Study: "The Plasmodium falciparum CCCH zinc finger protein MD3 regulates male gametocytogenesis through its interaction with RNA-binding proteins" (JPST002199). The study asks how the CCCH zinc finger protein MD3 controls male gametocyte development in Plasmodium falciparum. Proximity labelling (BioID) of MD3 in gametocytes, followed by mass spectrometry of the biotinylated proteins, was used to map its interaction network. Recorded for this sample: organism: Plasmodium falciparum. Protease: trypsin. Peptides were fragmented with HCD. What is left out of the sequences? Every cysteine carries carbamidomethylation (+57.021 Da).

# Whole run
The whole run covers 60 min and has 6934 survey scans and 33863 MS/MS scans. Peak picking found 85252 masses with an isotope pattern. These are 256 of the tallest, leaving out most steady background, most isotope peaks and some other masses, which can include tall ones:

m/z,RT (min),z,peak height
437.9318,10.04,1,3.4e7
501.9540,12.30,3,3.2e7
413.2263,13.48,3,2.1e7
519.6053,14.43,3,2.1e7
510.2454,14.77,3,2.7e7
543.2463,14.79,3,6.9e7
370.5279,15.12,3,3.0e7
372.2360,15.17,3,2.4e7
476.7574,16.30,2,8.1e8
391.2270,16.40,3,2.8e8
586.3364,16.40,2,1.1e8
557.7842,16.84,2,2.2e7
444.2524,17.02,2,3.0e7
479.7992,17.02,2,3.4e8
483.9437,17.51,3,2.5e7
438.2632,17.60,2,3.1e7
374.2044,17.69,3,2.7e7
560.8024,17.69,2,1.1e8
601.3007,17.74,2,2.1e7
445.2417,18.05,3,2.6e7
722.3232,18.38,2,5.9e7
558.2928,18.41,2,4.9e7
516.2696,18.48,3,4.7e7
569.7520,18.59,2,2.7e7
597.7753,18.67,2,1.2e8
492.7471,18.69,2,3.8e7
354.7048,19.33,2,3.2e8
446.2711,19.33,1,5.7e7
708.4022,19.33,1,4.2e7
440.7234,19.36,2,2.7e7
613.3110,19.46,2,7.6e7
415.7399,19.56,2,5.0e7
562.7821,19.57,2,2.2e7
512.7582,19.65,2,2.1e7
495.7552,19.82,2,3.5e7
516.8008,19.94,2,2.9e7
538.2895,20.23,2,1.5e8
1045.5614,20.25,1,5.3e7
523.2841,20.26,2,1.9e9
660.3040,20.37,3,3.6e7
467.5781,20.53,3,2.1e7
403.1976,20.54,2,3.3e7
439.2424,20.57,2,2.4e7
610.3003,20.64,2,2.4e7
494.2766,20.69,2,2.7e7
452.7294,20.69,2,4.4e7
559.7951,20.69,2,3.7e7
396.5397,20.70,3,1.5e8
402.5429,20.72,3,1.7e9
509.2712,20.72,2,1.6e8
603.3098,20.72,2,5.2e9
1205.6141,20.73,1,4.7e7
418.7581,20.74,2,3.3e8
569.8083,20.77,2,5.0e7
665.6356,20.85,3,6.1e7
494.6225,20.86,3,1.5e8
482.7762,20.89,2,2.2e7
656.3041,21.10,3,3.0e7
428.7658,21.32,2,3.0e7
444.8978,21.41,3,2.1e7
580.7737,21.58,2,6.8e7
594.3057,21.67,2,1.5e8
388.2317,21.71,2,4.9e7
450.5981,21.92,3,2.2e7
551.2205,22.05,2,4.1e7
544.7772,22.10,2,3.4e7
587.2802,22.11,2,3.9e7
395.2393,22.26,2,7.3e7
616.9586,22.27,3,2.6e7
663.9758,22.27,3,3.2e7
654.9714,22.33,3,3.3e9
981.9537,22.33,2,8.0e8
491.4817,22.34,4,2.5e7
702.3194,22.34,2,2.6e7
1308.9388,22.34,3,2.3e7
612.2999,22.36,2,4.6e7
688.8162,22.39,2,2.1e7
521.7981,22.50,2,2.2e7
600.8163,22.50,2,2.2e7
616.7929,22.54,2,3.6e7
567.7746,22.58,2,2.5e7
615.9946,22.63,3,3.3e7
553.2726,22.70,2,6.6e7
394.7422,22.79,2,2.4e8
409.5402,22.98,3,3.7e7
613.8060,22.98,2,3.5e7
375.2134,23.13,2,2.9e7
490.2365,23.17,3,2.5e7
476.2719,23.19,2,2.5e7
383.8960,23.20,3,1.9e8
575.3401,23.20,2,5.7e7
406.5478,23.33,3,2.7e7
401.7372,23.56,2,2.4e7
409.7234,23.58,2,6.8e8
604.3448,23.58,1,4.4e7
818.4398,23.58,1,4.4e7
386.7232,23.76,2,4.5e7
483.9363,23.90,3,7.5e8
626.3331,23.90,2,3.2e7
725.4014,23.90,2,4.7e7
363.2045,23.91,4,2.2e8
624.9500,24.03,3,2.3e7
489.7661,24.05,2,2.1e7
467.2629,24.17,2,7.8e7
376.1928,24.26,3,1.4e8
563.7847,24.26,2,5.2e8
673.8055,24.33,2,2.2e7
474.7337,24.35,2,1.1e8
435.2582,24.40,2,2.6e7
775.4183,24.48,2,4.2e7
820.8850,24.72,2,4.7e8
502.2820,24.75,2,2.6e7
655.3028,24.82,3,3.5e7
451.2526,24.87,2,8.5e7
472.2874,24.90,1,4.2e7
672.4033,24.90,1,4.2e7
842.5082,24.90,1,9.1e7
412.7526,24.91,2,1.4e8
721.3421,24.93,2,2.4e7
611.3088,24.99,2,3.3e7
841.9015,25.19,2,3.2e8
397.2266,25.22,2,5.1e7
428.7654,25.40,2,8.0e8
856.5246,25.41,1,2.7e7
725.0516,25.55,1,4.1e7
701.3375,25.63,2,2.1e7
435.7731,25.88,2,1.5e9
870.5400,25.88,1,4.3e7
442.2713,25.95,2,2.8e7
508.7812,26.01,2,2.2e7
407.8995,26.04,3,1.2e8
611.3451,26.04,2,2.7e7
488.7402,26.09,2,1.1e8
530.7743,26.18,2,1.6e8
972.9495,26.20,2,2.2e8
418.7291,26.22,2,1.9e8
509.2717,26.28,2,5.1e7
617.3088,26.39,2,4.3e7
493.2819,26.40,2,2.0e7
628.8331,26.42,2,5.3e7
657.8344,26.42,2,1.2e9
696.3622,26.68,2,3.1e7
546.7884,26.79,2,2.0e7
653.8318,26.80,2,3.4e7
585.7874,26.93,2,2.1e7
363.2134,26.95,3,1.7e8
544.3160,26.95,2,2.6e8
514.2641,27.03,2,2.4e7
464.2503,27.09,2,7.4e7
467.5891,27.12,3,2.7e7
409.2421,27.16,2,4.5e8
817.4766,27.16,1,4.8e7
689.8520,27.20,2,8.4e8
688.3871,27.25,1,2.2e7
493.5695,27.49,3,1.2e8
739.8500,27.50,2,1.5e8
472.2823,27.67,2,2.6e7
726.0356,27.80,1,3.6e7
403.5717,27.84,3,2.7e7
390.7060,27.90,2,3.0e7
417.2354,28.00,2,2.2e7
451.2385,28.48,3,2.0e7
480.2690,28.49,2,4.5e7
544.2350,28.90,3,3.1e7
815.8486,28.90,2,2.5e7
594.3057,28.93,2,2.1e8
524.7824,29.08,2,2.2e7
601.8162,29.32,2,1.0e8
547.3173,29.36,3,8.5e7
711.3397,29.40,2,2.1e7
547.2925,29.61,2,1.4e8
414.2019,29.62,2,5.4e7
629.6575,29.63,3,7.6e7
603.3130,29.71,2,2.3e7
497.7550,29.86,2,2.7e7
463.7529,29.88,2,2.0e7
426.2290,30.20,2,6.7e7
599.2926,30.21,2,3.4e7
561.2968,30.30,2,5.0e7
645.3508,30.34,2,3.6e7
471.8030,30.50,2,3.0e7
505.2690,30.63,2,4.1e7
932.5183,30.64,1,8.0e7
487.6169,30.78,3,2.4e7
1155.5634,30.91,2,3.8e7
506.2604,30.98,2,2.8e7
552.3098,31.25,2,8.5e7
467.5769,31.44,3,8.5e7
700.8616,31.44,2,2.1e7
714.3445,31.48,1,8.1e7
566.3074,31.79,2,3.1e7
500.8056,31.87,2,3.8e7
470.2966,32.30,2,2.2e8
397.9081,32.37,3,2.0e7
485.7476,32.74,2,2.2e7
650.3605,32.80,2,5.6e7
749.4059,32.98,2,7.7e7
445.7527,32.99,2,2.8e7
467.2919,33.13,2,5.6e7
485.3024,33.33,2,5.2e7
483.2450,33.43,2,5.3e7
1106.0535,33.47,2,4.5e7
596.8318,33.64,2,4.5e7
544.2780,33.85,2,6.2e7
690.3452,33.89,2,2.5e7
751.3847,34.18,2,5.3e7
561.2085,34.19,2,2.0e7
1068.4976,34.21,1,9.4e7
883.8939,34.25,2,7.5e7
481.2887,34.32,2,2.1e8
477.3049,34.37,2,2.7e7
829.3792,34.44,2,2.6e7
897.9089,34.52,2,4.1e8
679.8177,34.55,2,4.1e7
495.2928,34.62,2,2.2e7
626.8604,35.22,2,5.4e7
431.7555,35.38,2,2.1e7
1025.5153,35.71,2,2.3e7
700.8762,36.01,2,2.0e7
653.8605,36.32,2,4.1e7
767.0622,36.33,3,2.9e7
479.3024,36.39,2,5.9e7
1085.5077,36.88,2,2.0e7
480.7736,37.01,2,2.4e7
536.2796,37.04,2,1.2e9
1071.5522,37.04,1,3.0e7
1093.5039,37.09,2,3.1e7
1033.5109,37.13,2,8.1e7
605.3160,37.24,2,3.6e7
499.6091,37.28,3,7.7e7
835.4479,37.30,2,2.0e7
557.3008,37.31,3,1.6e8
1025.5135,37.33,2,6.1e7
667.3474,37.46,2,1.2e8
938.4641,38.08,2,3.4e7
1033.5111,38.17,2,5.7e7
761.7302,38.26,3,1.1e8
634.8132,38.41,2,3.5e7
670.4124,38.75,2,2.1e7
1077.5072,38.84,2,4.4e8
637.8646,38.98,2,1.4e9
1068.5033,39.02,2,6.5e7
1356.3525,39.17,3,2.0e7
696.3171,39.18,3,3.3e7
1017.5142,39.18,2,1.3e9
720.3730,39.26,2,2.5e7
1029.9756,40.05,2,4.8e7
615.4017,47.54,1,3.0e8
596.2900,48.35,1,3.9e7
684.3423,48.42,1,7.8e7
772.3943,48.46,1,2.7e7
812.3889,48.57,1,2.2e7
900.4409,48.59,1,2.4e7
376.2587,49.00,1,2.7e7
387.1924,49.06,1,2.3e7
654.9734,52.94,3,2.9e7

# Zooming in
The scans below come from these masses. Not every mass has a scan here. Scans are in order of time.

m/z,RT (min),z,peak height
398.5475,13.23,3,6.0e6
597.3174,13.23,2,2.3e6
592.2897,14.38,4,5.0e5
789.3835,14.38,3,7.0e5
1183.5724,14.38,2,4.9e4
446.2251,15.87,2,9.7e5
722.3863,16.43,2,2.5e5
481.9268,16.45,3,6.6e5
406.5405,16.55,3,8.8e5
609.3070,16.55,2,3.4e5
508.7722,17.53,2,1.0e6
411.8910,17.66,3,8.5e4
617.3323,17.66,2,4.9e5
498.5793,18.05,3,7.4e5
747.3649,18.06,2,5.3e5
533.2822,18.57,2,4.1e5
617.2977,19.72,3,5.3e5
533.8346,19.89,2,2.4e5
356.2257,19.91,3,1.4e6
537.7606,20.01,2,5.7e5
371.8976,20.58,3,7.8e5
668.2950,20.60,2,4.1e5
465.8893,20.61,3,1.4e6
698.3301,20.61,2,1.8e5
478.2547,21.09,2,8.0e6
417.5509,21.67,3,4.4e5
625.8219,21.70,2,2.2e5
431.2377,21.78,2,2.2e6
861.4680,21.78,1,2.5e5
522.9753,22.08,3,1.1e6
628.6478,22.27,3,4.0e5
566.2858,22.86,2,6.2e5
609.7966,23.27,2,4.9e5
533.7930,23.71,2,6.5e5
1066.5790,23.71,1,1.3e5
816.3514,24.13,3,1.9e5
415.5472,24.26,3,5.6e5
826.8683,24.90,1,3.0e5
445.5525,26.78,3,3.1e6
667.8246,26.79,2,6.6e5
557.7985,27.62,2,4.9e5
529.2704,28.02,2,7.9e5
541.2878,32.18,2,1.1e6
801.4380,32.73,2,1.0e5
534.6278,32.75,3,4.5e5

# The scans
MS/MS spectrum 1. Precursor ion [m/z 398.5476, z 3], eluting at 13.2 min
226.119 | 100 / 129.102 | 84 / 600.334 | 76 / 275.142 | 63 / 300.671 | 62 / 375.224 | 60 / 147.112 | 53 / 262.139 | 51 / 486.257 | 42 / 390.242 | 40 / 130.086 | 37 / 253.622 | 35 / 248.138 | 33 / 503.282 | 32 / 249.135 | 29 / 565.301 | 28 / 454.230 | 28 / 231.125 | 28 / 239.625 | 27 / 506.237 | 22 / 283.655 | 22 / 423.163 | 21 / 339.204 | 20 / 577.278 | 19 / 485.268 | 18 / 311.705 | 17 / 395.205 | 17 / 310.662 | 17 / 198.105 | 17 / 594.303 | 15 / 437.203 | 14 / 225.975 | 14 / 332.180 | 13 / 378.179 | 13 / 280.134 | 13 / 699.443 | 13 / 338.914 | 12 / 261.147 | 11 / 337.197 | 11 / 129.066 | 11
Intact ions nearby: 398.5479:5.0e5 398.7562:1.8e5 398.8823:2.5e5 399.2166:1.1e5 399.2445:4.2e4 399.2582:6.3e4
Peak annotations: y1 = 147.112 | y2 = 262.139 | y3 = 375.224 | y4 = 503.282 | y5 = 600.334 | y5²⁺ = 300.671 | b3 = 395.205 | b3²⁺ = 198.105 | b5 = 594.303 | y1-H2O = 129.102 | y1-NH3 = 130.086 | y4-H2O = 485.268 | y4-NH3 = 486.257 | b2-NH3 = 249.135 | b3-NH3 = 378.179 | b4-NH3 = 506.237 | b4-NH3²⁺ = 253.622 | b5-NH3 = 577.278 | int. PQ = 226.119 | int. PQI = 339.204 | int. PQID = 454.230
Ranked matches:
  KHEQAPQIDK: 0.99

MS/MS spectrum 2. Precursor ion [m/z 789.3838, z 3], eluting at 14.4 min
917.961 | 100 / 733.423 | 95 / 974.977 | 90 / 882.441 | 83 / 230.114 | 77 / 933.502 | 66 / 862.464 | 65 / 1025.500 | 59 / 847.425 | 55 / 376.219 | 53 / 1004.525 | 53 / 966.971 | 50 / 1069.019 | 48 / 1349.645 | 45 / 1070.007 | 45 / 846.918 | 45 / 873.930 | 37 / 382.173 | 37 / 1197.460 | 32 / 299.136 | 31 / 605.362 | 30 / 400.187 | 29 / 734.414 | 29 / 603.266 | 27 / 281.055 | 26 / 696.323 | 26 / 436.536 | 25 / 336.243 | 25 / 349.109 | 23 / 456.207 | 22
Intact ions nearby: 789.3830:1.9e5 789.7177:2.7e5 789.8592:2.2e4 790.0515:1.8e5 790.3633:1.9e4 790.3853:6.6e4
Peak annotations: y4 = 376.219 | y6 = 605.362 | y8 = 733.423 | y9 = 862.464 | y10 = 933.502 | y11 = 1004.525 | y14 = 1349.645 | y17²⁺ = 846.918 | y18²⁺ = 882.441 | y19²⁺ = 917.961 | y20²⁺ = 974.977 | y21²⁺ = 1025.500 | y22²⁺ = 1069.019 | b3 = 230.114 | b7 = 603.266 | y18-NH3²⁺ = 873.930 | b4-H2O = 299.136 | b5-H2O = 400.187 | y17²⁺ 13C = 847.425
Ranked matches:
  TGASTNAATNKGQCAAEGATKGATK: 0.99

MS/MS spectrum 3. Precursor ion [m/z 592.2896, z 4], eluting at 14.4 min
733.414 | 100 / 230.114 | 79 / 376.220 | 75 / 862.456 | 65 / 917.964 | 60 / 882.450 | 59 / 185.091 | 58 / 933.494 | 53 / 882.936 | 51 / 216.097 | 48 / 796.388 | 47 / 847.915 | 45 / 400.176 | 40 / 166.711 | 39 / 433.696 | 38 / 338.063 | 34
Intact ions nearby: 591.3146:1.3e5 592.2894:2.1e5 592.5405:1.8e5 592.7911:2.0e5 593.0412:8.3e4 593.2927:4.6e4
The same neutral mass as scan 2, in a different charge state and at about the same time. Shared peaks include scan 2's b3, y4, y8, y9, y10, y18²⁺ and y19²⁺.
Peak annotations: y4 = 376.220 | y8 = 733.414 | y9 = 862.456 | y10 = 933.494 | y16²⁺ = 796.388 | y18²⁺ = 882.450 | y19²⁺ = 917.964 | b3 = 230.114 | b5-H2O = 400.176 | int. TN = 216.097
Ranked matches:
  TGASTNAATNKGQCAAEGATKGATK: 0.90

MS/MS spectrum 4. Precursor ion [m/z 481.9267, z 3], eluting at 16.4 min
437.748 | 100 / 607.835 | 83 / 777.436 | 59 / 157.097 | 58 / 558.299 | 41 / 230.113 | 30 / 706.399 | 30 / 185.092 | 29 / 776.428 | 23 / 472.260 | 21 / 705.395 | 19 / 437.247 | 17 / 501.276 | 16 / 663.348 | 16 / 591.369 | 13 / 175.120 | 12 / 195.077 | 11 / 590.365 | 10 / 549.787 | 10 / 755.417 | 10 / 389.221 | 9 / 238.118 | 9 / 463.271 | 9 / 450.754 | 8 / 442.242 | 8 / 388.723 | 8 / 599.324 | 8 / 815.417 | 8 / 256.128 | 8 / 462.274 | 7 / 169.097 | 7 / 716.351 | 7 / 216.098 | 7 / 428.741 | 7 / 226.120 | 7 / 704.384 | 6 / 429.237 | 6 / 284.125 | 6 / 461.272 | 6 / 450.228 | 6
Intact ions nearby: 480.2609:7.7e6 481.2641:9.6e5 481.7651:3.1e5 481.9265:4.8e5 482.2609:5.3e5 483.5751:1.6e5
Peak annotations: y1 = 175.120 | y7²⁺ = 450.754 | y8²⁺ = 501.276 | y9²⁺ = 558.299 | y10²⁺ = 607.835 | b2 = 230.113 | y6-NH3 = 755.417 | y7-NH3²⁺ = 442.242 | y9-NH3²⁺ = 549.787 | y10-NH3²⁺ = 599.324 | y11-NH3²⁺ = 663.348
Ranked matches:
  TQVNTQAEQLRR: 0.90

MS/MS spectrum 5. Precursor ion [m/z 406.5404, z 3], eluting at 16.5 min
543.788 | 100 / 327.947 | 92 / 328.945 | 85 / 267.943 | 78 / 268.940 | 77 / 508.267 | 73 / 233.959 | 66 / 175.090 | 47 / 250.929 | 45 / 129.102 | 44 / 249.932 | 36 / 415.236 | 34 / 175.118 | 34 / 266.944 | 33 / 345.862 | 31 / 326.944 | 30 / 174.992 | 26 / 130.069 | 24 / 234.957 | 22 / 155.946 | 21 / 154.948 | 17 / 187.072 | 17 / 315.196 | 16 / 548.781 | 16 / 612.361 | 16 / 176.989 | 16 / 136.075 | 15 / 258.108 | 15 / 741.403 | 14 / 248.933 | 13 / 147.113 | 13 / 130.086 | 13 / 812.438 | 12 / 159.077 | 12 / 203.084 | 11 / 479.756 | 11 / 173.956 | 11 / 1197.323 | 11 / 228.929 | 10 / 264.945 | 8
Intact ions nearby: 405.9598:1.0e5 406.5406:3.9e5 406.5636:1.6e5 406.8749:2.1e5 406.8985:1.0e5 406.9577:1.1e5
Peak annotations: y1 = 175.118 | y5²⁺ = 315.196 | y7²⁺ = 415.236 | y8²⁺ = 479.756 | y9²⁺ = 508.267 | y10²⁺ = 543.788 | b2 = 203.084 | y5-NH3 = 612.361 | y6-NH3 = 741.403 | y7-NH3 = 812.438 | a2 = 175.090 | int. AGE = 258.108
Ranked matches:
  MAGEAEANLRR: 0.99

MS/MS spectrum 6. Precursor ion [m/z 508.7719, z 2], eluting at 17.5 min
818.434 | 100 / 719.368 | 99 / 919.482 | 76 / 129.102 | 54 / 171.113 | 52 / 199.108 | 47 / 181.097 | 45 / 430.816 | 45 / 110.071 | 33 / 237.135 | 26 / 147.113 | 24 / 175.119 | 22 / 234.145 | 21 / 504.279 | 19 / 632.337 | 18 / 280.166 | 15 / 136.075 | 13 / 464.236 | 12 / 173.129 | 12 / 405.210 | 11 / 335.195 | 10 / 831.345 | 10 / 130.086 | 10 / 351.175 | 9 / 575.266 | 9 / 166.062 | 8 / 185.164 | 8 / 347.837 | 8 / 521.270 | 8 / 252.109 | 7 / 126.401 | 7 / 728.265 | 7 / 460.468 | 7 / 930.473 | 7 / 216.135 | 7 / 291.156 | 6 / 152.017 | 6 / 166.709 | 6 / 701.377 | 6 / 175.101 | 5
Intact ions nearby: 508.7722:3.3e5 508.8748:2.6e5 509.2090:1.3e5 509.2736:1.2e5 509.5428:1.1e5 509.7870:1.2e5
Peak annotations: y1 = 175.119 | y3 = 405.210 | y4 = 504.279 | y5 = 632.337 | y6 = 719.368 | y7 = 818.434 | y8 = 919.482 | b2 = 199.108 | b2-H2O = 181.097 | b3-H2O = 280.166 | a2 = 171.113
Ranked matches:
  PTVSQVTER: 0.99

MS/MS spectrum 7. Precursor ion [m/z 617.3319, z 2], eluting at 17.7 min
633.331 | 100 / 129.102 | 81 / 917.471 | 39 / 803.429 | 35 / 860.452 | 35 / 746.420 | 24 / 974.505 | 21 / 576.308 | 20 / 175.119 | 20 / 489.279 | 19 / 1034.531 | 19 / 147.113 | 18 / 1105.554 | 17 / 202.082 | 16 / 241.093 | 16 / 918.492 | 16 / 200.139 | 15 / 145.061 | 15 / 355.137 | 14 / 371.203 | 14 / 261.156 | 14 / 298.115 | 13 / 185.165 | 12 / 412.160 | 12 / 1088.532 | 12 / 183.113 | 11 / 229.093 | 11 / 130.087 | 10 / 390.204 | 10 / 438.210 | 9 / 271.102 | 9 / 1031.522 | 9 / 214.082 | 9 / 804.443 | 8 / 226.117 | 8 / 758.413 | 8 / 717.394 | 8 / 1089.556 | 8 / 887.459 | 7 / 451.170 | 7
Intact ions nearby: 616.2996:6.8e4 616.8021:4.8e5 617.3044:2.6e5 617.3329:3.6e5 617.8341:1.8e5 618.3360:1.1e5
Peak annotations: y1 = 147.113 | y2 = 261.156 | y6 = 758.413 | y7 = 887.459 | y8 = 1034.531 | y9 = 1105.554 | b2 = 200.139 | b6 = 717.394 | y1-H2O = 129.102 | y1-NH3 = 130.087 | y3-H2O = 371.203 | y9-NH3 = 1088.532 | b2-NH3 = 183.113 | int. FEL = 390.204
Ranked matches:
  KAFELQQQNK: 0.99

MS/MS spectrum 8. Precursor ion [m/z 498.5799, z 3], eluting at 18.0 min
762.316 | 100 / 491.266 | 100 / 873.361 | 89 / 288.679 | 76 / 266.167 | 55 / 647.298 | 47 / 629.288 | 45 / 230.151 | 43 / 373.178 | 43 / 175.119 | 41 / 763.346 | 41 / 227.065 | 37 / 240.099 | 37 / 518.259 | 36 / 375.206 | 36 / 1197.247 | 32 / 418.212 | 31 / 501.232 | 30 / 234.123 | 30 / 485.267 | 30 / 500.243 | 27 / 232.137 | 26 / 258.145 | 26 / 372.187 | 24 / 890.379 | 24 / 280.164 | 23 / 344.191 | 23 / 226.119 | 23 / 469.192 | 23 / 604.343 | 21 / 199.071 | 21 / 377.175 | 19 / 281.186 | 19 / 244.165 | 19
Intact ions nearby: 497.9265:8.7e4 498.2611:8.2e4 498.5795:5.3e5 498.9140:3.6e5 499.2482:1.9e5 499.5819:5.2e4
Peak annotations: y4 = 518.259 | y5 = 647.298 | y6 = 762.316 | y7 = 890.379 | b2 = 230.151 | b3 = 344.191 | b4 = 491.266 | b5 = 604.343 | y3-H2O = 372.187 | y3-NH3 = 373.178 | y4-H2O = 500.243 | y4-NH3 = 501.232 | y5-H2O = 629.288 | y7-NH3 = 873.361
Ranked matches:
  TKNFIQDEQQDK: 0.99

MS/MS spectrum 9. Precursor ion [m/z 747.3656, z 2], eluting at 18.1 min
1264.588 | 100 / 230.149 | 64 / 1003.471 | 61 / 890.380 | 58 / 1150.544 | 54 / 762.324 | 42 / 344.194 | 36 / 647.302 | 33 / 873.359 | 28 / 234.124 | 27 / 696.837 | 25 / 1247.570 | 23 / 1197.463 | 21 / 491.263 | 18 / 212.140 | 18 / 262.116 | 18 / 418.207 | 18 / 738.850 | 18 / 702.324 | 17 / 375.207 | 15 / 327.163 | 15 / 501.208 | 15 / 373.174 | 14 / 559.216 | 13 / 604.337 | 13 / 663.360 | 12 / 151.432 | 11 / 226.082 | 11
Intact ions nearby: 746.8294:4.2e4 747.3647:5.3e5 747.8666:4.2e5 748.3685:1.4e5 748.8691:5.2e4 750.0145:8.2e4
Same neutral mass as scan 8, in a different charge state and at about the same time. The peaks in common include scan 8's b2, b3, b4, b5, y5, y6 and y7.
Peak annotations: y5 = 647.302 | y6 = 762.324 | y7 = 890.380 | y8 = 1003.471 | y9 = 1150.544 | y10 = 1264.588 | y11²⁺ = 696.837 | b2 = 230.149 | b3 = 344.194 | b4 = 491.263 | b5 = 604.337 | y3-NH3 = 373.174 | y7-NH3 = 873.359 | y10-NH3 = 1247.570 | b2-H2O = 212.140 | b3-NH3 = 327.163 | prec-NH3²⁺ = 738.850
Ranked matches:
  TKNFIQDEQQDK: 0.99

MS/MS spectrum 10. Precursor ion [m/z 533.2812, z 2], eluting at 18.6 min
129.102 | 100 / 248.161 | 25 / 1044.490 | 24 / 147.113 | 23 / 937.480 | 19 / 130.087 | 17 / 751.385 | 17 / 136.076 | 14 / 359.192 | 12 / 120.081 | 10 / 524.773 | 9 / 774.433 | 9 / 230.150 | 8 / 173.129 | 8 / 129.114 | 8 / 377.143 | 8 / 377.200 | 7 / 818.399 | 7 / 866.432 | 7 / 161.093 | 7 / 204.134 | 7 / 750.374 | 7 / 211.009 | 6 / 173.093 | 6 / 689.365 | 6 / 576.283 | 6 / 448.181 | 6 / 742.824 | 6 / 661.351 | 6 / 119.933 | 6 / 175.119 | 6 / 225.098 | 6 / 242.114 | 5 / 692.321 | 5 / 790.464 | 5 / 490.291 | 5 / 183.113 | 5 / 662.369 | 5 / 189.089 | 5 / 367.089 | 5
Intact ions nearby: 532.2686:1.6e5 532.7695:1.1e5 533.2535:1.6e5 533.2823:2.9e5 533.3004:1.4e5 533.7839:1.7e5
Peak annotations: y1 = 147.113 | y2 = 248.161 | y3 = 377.200 | y4 = 490.291 | y6 = 751.385 | y7 = 866.432 | y8 = 937.480 | b5 = 576.283 | b6 = 689.365 | b7 = 818.399 | y1-H2O = 129.102 | y1-NH3 = 130.087 | y2-H2O = 230.150 | y3-H2O = 359.192 | b2-NH3 = 183.113 | prec-NH3²⁺ = 524.773 | int. ADNF = 448.181 | imm F = 120.081
Ranked matches:
  KADNFIETK: 0.99

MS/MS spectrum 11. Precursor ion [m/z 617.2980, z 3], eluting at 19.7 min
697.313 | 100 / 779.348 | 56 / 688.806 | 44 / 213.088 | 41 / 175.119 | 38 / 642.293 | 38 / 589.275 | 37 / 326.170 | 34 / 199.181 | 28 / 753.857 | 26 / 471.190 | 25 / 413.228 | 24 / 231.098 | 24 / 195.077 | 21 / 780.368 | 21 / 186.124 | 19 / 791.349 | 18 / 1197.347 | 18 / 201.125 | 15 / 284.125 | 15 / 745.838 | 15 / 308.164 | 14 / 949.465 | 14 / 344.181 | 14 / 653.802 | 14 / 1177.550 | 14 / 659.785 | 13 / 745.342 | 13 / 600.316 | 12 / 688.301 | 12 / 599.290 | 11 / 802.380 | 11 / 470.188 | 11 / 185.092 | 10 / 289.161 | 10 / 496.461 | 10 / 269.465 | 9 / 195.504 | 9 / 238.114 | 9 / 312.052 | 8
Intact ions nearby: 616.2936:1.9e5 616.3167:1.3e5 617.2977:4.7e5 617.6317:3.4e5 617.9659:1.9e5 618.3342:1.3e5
Peak annotations: y1 = 175.119 | y3 = 413.228 | y5 = 642.293 | y6 = 779.348 | y8 = 949.465 | y10 = 1177.550 | y10²⁺ = 589.275 | y11²⁺ = 653.802 | y12²⁺ = 697.313 | y13²⁺ = 753.857 | b2 = 231.098 | b3 = 344.181 | y12-H2O²⁺ = 688.301 | y12-NH3²⁺ = 688.806 | y13-NH3²⁺ = 745.342 | b2-H2O = 213.088 | b3-H2O = 326.170 | int. IS = 201.125 | y13-NH3²⁺ 13C = 745.838
Ranked matches:
  ETLISENNGLHNDTHR: 0.99

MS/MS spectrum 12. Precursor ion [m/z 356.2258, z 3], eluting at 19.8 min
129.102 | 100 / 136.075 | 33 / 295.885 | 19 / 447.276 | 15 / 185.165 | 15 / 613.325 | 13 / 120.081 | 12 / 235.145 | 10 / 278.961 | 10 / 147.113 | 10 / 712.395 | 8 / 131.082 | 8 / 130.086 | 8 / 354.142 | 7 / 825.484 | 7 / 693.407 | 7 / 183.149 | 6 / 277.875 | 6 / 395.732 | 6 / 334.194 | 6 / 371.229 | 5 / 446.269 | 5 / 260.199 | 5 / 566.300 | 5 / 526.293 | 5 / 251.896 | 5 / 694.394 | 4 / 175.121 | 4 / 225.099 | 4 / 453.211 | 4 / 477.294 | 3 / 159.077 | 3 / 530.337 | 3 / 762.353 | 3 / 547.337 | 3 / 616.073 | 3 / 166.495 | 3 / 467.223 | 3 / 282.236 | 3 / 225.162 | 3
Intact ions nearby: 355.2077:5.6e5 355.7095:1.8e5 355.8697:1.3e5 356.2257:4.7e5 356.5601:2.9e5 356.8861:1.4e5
Peak annotations: y1 = 147.113 | y2 = 260.199 | y4 = 526.293 | y5 = 613.325 | y6 = 712.395 | y7 = 825.484 | y8²⁺ = 477.294 | y1-H2O = 129.102 | y1-NH3 = 130.086 | y3-H2O = 371.229 | y6-H2O = 694.394 | b2-NH3 = 225.162 | b7-NH3²⁺ = 395.732 | int. SHE = 354.142 | int. VSHE = 453.211 | int. SHEL = 467.223
Ranked matches:
  LKLVSHELK: 0.99

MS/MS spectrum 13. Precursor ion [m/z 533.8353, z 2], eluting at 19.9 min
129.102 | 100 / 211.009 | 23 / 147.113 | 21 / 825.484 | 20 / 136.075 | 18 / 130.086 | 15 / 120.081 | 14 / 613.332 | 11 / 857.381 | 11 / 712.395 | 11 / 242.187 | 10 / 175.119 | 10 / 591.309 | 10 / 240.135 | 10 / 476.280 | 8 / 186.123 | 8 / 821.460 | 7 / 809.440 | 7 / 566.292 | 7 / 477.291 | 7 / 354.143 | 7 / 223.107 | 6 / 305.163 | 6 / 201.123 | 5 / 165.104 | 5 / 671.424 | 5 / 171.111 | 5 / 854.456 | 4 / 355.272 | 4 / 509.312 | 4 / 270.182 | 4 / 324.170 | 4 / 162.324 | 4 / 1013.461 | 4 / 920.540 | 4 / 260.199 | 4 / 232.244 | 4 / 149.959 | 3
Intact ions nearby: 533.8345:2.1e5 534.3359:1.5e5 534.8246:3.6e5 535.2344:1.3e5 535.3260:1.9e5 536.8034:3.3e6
The same neutral mass as scan 12, at another charge and at about the same time. Recurring here: scan 12's y1, y2, y5, y6, y7 and y8²⁺.
Peak annotations: y1 = 147.113 | y2 = 260.199 | y5 = 613.332 | y6 = 712.395 | y7 = 825.484 | y8²⁺ = 477.291 | b2 = 242.187 | b3 = 355.272 | b8 = 920.540 | y1-H2O = 129.102 | y1-NH3 = 130.086 | int. SHE = 354.143
Ranked matches:
  LKLVSHELK: 0.99

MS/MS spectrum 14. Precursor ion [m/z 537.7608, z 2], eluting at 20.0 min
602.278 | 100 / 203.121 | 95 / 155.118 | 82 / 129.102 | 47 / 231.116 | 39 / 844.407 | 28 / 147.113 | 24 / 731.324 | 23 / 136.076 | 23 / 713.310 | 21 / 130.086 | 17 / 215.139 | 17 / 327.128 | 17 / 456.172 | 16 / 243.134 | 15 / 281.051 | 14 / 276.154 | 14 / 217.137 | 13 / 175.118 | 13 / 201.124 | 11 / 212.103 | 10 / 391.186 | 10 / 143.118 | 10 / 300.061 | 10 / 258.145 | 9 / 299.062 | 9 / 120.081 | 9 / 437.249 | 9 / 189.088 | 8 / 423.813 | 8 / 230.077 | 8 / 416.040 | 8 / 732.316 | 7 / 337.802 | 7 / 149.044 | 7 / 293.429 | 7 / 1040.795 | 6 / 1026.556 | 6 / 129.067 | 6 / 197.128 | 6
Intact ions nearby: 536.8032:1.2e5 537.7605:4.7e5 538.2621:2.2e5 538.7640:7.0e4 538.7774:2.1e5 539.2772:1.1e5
Peak annotations: y1 = 147.113 | y2 = 276.154 | y3 = 391.186 | y5 = 602.278 | y6 = 731.324 | y7 = 844.407 | b2 = 231.116 | y1-H2O = 129.102 | y1-NH3 = 130.086 | y2-H2O = 258.145 | y6-H2O = 713.310 | a2 = 203.121 | int. PN = 212.103 | int. IE-CO = 215.139 | int. ND = 230.077 | int. IE = 243.134 | int. PND = 327.128 | int. EPND = 456.172
Ranked matches:
  VMIEPNDEK: 0.99

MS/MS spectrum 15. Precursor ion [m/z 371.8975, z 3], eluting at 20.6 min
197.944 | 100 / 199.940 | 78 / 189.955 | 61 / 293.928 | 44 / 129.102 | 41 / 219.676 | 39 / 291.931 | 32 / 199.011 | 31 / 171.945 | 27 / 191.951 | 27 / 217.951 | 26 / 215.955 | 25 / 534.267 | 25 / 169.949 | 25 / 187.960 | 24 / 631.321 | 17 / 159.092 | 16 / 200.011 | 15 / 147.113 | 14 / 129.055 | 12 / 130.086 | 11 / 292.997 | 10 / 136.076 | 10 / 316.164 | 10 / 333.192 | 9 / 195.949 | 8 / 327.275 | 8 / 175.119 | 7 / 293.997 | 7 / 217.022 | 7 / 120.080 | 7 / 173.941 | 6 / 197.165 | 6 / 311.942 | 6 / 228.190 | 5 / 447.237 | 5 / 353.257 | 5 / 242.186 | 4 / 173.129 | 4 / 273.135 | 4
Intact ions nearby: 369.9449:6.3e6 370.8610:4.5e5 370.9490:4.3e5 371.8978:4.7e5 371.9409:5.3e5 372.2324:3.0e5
Peak annotations: y1 = 147.113 | y2 = 333.192 | y3 = 447.237 | y4 = 534.267 | y5 = 631.321 | y5²⁺ = 316.164 | b2²⁺ = 129.102 | b4²⁺ = 242.186 | y1-NH3 = 130.086 | b3-NH3 = 353.257 | imm W = 159.092
Ranked matches:
  KKLLPSNWK: 0.99

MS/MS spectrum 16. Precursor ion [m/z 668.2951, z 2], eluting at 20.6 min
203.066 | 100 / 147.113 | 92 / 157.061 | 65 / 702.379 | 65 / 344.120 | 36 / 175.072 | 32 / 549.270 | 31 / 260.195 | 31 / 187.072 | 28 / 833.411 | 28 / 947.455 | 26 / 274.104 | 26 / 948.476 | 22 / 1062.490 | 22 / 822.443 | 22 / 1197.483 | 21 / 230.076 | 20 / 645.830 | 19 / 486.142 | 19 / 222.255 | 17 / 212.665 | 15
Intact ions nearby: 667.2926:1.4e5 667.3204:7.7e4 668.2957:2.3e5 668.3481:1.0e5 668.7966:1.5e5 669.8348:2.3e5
Peak annotations: y1 = 147.113 | y2 = 260.195 | y6 = 702.379 | y7 = 833.411 | y8 = 947.455 | y9 = 1062.490 | b2 = 203.066 | b3 = 274.104 | b5-NH3 = 486.142 | a2 = 175.072 | int. DA = 187.072 | int. DN = 230.076 | int. NND = 344.120
Ranked matches:
  SDADNMNNDVIK: 0.99

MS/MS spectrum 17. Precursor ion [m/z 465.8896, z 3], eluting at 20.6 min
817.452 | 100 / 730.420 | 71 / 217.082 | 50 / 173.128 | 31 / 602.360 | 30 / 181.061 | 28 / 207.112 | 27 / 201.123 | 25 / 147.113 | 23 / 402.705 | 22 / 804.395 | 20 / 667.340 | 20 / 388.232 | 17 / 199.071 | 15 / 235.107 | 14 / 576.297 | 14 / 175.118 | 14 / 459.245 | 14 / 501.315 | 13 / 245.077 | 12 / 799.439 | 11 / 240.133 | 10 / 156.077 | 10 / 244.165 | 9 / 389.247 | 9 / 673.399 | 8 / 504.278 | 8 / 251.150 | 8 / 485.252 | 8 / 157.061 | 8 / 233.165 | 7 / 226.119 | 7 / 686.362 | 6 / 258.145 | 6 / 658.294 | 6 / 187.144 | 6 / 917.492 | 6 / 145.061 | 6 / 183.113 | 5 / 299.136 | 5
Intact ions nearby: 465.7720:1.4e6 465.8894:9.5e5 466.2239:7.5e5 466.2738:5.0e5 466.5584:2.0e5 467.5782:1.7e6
Peak annotations: y1 = 147.113 | y3 = 389.247 | y4 = 504.278 | y5 = 667.340 | y6 = 804.395 | y6²⁺ = 402.705 | y7 = 917.492 | y7²⁺ = 459.245 | y9²⁺ = 576.297 | b2 = 245.077 | a2 = 217.082 | int. SFIH = 485.252
Ranked matches:
  DESFIHYDNKK: 0.99

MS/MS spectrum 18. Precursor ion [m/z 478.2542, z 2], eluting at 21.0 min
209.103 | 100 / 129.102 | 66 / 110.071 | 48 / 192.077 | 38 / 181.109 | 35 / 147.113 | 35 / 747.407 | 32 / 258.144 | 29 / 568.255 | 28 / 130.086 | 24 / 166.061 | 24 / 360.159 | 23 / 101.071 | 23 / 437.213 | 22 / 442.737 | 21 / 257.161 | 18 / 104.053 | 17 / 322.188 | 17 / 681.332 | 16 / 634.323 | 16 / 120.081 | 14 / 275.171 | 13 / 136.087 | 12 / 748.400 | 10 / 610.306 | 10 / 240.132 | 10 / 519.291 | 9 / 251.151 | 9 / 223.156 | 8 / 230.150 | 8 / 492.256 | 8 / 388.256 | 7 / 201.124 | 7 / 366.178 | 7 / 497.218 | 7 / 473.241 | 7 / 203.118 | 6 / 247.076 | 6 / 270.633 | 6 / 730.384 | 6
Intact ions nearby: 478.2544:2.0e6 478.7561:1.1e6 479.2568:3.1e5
Peak annotations: y1 = 147.113 | y2 = 275.171 | y3 = 388.256 | y4 = 519.291 | y5 = 634.323 | y6 = 747.407 | y7²⁺ = 442.737 | b2 = 209.103 | b3 = 322.188 | b4 = 437.213 | b5 = 568.255 | b6 = 681.332 | y1-H2O = 129.102 | y1-NH3 = 130.086 | y2-H2O = 257.161 | y2-NH3 = 258.144 | y6-NH3 = 730.384 | a2 = 181.109 | int. HL-CO = 223.156 | int. DM = 247.076 | int. HL = 251.151 | int. LDM = 360.159 | int. HLD = 366.178 | int. LDML = 473.241 | int. HLDM = 497.218 | imm Q = 101.071 | imm M = 104.053 | imm H = 110.071
Ranked matches:
  AHLDMLQK: 0.99

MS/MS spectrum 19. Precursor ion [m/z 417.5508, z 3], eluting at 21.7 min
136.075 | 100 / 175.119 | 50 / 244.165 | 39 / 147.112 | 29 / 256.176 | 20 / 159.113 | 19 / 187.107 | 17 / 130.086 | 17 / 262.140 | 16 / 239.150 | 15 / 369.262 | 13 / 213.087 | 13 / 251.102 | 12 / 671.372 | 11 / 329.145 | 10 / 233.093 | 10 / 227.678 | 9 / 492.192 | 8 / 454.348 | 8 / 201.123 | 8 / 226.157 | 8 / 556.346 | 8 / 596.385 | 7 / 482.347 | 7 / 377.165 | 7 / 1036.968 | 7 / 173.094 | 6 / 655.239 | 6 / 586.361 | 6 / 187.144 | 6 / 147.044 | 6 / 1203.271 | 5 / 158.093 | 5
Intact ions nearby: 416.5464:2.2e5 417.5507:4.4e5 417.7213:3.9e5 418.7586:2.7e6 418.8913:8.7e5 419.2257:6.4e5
Peak annotations: y1 = 147.112 | y2 = 262.140 | y3 = 377.165 | y4 = 492.192 | b2 = 256.176 | b3 = 369.262 | b4 = 482.347 | b5 = 596.385 | y1-NH3 = 130.086 | b2-NH3 = 239.150 | a4 = 454.348 | imm Y = 136.075
Ranked matches:
  VRIINYDDDK: 0.99

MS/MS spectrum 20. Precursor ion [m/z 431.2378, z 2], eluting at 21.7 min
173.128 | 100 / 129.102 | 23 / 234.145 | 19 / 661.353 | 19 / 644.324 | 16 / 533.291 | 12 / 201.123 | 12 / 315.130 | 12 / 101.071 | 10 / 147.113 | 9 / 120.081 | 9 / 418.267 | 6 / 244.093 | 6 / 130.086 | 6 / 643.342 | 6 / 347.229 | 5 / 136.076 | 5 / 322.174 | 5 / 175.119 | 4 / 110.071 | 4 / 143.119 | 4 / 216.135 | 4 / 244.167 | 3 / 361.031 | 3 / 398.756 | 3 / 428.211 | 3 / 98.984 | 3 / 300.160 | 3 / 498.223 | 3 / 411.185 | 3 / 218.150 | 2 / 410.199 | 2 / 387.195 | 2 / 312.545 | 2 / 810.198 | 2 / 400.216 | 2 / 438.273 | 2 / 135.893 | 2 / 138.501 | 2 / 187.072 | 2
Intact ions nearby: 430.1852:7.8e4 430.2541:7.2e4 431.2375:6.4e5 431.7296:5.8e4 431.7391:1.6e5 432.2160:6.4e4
Peak annotations: y1 = 147.113 | y2 = 234.145 | y3 = 347.229 | y4 = 418.267 | y5 = 533.291 | y6 = 661.353 | b2 = 201.123 | y1-H2O = 129.102 | y1-NH3 = 130.086 | y2-H2O = 216.135 | y6-H2O = 643.342 | y6-NH3 = 644.324 | y6-H2O²⁺ = 322.174 | b5-NH3 = 498.223 | a2 = 173.128 | int. DA = 187.072 | int. QD = 244.093 | int. QDA = 315.130 | int. LQDA = 428.211 | imm Q = 101.071
Ranked matches:
  SLQDALSK: 0.99

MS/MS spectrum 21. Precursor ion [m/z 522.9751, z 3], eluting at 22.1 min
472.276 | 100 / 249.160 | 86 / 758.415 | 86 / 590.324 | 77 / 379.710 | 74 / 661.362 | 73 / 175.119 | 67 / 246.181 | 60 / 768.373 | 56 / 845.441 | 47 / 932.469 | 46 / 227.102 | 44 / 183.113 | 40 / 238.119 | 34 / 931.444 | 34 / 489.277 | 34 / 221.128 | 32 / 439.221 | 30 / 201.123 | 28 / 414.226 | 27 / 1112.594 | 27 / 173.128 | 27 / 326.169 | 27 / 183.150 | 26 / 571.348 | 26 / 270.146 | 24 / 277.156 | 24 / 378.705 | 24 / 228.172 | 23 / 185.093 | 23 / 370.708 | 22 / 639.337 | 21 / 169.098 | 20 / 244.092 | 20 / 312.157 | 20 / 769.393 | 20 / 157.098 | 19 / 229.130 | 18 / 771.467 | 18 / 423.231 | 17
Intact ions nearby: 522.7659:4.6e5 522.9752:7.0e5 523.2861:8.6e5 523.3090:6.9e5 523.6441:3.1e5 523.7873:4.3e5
Peak annotations: y2 = 246.181 | y4 = 472.276 | y5 = 571.348 | y7 = 771.467 | y10 = 1112.594 | b2 = 228.172 | b12²⁺ = 661.362 | int. VPE = 326.169
Ranked matches:
  KVVKPDETVVPEVK: 0.80
  something unlisted: 0.20

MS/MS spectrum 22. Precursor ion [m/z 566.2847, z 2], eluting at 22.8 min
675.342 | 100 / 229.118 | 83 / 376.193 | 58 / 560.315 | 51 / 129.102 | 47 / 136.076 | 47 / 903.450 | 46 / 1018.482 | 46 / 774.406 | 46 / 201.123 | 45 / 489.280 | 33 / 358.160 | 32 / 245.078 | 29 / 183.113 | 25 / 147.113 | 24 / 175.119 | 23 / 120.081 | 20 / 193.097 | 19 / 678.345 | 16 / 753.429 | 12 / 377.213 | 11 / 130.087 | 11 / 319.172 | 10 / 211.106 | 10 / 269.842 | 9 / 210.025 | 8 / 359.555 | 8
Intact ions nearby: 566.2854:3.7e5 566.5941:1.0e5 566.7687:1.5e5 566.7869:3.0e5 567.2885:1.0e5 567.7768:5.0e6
Peak annotations: y1 = 175.119 | y3 = 319.172 | y4 = 376.193 | y5 = 489.280 | y6 = 560.315 | y7 = 675.342 | y8 = 774.406 | y9 = 903.450 | y10 = 1018.482 | b2 = 229.118 | b3 = 358.160 | b2-H2O = 211.106 | a2 = 201.123 | int. DE = 245.078
Ranked matches:
  IDEVDAIGGSR: 0.99

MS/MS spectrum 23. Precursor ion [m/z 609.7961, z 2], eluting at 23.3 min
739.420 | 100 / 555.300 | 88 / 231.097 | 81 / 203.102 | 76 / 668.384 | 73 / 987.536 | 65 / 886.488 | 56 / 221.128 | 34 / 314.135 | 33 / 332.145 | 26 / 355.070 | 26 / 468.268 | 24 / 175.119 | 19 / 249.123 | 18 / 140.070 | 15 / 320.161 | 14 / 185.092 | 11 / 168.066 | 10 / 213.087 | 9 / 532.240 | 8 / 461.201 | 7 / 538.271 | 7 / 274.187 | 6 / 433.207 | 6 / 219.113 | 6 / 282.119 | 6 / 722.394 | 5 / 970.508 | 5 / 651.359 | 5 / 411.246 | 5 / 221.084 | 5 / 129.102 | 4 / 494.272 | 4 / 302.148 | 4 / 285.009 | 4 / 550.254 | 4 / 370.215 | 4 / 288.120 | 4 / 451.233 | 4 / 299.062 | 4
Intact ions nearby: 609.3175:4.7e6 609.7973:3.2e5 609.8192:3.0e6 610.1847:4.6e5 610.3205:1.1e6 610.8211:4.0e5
Peak annotations: b2 = 231.097 | y1-H2O = 129.102 | b2-H2O = 213.087 | a2 = 203.102
Ranked matches:
  ETNELEELNK: 0.60
  something unlisted: 0.40

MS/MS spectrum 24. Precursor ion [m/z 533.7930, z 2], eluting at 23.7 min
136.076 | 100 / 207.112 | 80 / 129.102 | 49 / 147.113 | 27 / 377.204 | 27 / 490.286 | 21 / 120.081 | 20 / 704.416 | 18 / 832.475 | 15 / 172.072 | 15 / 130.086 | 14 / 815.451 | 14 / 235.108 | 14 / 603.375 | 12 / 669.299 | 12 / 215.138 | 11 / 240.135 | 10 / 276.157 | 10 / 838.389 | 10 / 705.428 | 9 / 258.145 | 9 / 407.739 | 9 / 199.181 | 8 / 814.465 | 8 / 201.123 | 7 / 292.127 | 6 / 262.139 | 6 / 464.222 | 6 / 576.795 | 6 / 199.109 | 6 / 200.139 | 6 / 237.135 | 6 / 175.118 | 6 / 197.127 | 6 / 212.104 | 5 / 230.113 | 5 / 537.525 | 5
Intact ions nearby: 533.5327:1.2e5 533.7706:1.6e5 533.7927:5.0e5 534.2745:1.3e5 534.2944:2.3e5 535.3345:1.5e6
Peak annotations: y1 = 147.113 | y2 = 276.157 | y3 = 377.204 | y4 = 490.286 | y5 = 603.375 | y6 = 704.416 | y7 = 832.475 | b2 = 235.108 | b4 = 464.222 | y1-H2O = 129.102 | y1-NH3 = 130.086 | y2-H2O = 258.145 | y4-NH3²⁺ = 237.135 | y7-H2O = 814.465 | y7-NH3 = 815.451 | y7-H2O²⁺ = 407.739 | a2 = 207.112 | int. TI-H2O = 197.127 | int. QT-H2O = 212.104 | int. TI = 215.138 | int. QT = 230.113 | int. YQ = 292.127 | imm Y = 136.076
Ranked matches:
  AYQTIITEK: 0.99

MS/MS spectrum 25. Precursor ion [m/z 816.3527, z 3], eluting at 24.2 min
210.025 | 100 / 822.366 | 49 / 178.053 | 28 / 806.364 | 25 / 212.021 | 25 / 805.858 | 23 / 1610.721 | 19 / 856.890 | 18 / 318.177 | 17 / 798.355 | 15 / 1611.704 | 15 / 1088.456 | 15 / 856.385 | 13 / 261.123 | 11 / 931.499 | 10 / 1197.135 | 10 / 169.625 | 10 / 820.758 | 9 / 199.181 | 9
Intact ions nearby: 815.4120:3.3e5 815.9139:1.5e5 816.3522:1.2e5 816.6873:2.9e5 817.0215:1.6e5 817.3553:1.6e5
Peak annotations: y3 = 318.177 | y7 = 822.366 | y9 = 1088.456 | y13 = 1610.721 | y13²⁺ = 805.858 | y14²⁺ = 856.385 | y13²⁺ 13C = 806.364 | y14²⁺ 13C = 856.890
Ranked matches:
  GTYGNNETPYYVEHPEYDNGK: 0.90

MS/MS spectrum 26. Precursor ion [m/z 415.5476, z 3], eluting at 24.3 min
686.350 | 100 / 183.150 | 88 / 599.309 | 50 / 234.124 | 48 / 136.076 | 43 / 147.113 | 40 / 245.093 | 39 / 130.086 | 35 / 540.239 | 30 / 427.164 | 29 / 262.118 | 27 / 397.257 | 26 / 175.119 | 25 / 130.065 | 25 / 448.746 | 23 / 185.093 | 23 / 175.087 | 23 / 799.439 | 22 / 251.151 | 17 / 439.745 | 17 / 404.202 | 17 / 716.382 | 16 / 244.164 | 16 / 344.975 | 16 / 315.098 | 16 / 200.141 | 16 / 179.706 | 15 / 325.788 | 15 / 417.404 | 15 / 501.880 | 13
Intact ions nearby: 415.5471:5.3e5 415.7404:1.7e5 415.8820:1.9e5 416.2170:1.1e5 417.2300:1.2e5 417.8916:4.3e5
Peak annotations: y1 = 147.113 | y3 = 397.257 | y5 = 599.309 | y6 = 686.350 | y7 = 799.439 | y8²⁺ = 448.746 | b2 = 262.118 | y1-NH3 = 130.086 | y8-H2O²⁺ = 439.745 | b2-NH3 = 245.093 | a2 = 234.124 | int. SP = 185.093 | int. HL = 251.151
Ranked matches:
  NFSPISSDHLK: 0.99

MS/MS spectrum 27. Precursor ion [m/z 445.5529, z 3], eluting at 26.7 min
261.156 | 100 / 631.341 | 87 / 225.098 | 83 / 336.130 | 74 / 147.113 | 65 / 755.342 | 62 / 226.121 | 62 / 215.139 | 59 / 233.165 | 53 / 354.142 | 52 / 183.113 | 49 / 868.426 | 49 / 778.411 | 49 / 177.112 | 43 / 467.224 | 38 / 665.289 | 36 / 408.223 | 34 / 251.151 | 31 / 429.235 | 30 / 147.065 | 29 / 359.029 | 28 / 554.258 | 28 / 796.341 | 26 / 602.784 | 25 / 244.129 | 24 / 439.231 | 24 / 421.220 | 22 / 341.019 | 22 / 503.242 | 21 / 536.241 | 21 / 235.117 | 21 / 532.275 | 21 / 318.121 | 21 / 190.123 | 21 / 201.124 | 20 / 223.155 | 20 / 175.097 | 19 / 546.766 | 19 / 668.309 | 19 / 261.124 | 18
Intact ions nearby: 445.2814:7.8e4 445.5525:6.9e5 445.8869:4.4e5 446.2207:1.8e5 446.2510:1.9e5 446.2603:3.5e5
Peak annotations: y1 = 147.113 | y2 = 261.156 | y3 = 408.223 | y5 = 668.309 | y6 = 755.342 | y7 = 868.426 | y8²⁺ = 503.242 | y9²⁺ = 546.766 | b4 = 467.224 | y2-NH3 = 244.129 | a2 = 215.139 | a4 = 439.231 | int. ESH-H2O = 336.130 | int. ESH = 354.142
Ranked matches:
  IESHLSEMFNK: 0.99

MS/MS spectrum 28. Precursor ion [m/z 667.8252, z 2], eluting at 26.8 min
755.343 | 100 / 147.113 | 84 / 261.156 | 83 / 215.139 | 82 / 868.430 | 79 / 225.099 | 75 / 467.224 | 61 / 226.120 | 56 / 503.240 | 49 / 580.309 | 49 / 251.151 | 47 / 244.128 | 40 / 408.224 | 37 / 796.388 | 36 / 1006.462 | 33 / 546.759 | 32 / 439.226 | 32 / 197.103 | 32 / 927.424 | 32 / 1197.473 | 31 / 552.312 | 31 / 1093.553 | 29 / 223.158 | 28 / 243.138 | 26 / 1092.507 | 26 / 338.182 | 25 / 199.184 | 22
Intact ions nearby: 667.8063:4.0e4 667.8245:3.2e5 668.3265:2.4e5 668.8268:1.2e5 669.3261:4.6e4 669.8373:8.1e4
Same neutral mass as scan 27, in a different charge state and at about the same time. Shared peaks include scan 27's b4, y1, y2, y3, y6, y7, y8²⁺ and y9²⁺.
Peak annotations: y1 = 147.113 | y2 = 261.156 | y3 = 408.224 | y6 = 755.343 | y7 = 868.430 | y8²⁺ = 503.240 | y9 = 1092.507 | y9²⁺ = 546.759 | b2 = 243.138 | b4 = 467.224 | b5 = 580.309 | b7 = 796.388 | b8 = 927.424 | y2-NH3 = 244.128 | a2 = 215.139 | a5 = 552.312 | int. SH-CO = 197.103 | int. HL-CO = 223.158 | int. SH = 225.099 | int. HL = 251.151 | int. SHL = 338.182
Ranked matches:
  IESHLSEMFNK: 0.99

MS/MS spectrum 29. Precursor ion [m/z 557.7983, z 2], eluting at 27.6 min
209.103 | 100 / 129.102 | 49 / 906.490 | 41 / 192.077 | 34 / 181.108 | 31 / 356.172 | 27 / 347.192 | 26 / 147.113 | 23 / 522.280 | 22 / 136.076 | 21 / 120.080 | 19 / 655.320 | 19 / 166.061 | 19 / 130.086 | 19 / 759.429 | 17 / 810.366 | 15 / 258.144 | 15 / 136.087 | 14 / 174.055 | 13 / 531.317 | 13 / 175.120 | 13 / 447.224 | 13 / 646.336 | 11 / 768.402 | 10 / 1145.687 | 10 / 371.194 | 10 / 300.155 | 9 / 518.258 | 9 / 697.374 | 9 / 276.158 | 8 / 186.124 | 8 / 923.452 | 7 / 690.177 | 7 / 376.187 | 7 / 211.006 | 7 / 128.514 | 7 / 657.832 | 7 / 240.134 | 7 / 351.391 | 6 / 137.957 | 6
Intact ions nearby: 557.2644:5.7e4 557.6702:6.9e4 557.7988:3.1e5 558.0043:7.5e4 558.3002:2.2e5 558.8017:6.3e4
Peak annotations: y1 = 147.113 | y2 = 276.158 | y3 = 347.192 | y5 = 531.317 | y6 = 646.336 | y7 = 759.429 | y8 = 906.490 | y9²⁺ = 522.280 | b2 = 209.103 | b3 = 356.172 | b6 = 655.320 | b7 = 768.402 | y1-H2O = 129.102 | y1-NH3 = 130.086 | y2-H2O = 258.144 | a2 = 181.108 | int. LDA = 300.155 | int. DAIA = 371.194 | int. FLD = 376.187 | int. FLDA = 447.224 | imm F = 120.080
Ranked matches:
  AHFLDAIAEK: 0.99

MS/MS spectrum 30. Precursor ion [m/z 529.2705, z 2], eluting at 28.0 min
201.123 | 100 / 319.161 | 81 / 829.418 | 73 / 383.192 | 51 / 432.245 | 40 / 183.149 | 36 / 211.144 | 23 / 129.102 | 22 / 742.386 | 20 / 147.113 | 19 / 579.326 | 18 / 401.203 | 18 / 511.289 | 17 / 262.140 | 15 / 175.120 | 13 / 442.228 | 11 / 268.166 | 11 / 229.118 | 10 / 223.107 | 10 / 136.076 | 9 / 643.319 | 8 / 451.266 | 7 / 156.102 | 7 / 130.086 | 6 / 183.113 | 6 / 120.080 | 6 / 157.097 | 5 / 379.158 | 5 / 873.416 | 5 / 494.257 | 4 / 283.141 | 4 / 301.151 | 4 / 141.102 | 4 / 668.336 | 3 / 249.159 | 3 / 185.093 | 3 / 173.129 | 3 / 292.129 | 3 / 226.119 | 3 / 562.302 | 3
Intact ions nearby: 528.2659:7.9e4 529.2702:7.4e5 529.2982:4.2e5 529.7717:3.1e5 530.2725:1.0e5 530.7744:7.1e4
Peak annotations: y1 = 175.120 | y3 = 451.266 | y4 = 579.326 | y5 = 742.386 | y6 = 829.418 | b2 = 229.118 | y4-NH3 = 562.302 | a2 = 201.123 | int. SYQ = 379.158 | imm Y = 136.076
Ranked matches:
  DISYQYLR: 0.90

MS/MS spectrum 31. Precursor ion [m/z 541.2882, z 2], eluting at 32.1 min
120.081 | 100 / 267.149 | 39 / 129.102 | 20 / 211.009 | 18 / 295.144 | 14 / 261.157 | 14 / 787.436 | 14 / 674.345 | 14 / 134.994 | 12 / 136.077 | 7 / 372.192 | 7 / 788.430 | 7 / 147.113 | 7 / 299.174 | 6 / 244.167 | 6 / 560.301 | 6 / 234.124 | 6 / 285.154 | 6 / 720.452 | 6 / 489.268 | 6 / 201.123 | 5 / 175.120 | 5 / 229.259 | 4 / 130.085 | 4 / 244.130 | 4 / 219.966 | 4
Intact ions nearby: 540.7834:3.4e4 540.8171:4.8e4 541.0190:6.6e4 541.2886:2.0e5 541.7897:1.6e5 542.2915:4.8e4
Peak annotations: y1 = 147.113 | y2 = 261.157 | y4 = 489.268 | y5 = 560.301 | y6 = 674.345 | y7 = 787.436 | b2 = 295.144 | y1-H2O = 129.102 | y1-NH3 = 130.085 | y2-NH3 = 244.130 | y3-H2O = 372.192 | a2 = 267.149 | int. NAV = 285.154 | int. LNA = 299.174 | imm F = 120.081
Ranked matches:
  FFLNAVENK: 0.99

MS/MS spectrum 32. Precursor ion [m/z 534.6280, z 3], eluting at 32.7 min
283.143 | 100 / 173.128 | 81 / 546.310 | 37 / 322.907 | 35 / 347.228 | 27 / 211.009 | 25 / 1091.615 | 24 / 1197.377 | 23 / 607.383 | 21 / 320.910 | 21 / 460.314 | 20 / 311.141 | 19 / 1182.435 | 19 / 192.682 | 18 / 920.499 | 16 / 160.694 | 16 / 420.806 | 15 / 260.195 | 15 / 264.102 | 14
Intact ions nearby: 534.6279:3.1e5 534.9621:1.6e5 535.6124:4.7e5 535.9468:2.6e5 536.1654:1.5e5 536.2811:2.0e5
Peak annotations: y2 = 260.195 | y3 = 347.228 | y4 = 460.314 | y5 = 607.383 | y9 = 1091.615 | y9²⁺ = 546.310 | b2 = 311.141 | a2 = 283.143
Ranked matches:
  FYSINQNKFISLK: 0.99

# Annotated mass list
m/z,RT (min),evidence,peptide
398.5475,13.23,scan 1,KHEQAPQIDK
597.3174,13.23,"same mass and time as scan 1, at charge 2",KHEQAPQIDK
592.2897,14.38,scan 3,TGASTNAATNKGQCAAEGATKGATK
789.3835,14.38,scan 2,TGASTNAATNKGQCAAEGATKGATK
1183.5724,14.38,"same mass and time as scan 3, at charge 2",TGASTNAATNKGQCAAEGATKGATK
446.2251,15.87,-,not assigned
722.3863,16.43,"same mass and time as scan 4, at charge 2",TQVNTQAEQLRR
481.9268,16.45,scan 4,TQVNTQAEQLRR
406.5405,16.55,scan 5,MAGEAEANLRR
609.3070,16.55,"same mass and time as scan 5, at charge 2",MAGEAEANLRR
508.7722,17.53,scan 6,PTVSQVTER
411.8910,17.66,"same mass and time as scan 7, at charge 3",KAFELQQQNK
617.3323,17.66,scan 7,KAFELQQQNK
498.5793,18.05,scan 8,TKNFIQDEQQDK
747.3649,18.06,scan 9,TKNFIQDEQQDK
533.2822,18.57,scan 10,KADNFIETK
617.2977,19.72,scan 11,ETLISENNGLHNDTHR
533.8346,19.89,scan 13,LKLVSHELK
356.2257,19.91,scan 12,LKLVSHELK
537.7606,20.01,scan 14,VMIEPNDEK
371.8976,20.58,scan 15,KKLLPSNWK
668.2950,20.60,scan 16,SDADNMNNDVIK
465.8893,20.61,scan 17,DESFIHYDNKK
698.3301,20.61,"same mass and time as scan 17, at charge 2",DESFIHYDNKK
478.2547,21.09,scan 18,AHLDMLQK
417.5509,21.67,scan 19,VRIINYDDDK
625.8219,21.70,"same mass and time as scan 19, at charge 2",VRIINYDDDK
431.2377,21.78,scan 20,SLQDALSK
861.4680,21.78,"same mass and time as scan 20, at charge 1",SLQDALSK
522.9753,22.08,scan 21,KVVKPDETVVPEVK (uncertain)
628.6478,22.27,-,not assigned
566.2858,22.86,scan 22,IDEVDAIGGSR
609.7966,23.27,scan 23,ETNELEELNK (uncertain)
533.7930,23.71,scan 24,AYQTIITEK
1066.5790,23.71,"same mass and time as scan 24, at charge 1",AYQTIITEK
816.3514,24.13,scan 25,GTYGNNETPYYVEHPEYDNGK
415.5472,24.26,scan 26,NFSPISSDHLK
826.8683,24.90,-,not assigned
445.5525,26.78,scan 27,IESHLSEMFNK
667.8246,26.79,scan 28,IESHLSEMFNK
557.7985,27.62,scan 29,AHFLDAIAEK
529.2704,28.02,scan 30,DISYQYLR
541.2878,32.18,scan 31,FFLNAVENK
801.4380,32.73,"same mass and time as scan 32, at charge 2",FYSINQNKFISLK
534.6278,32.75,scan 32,FYSINQNKFISLK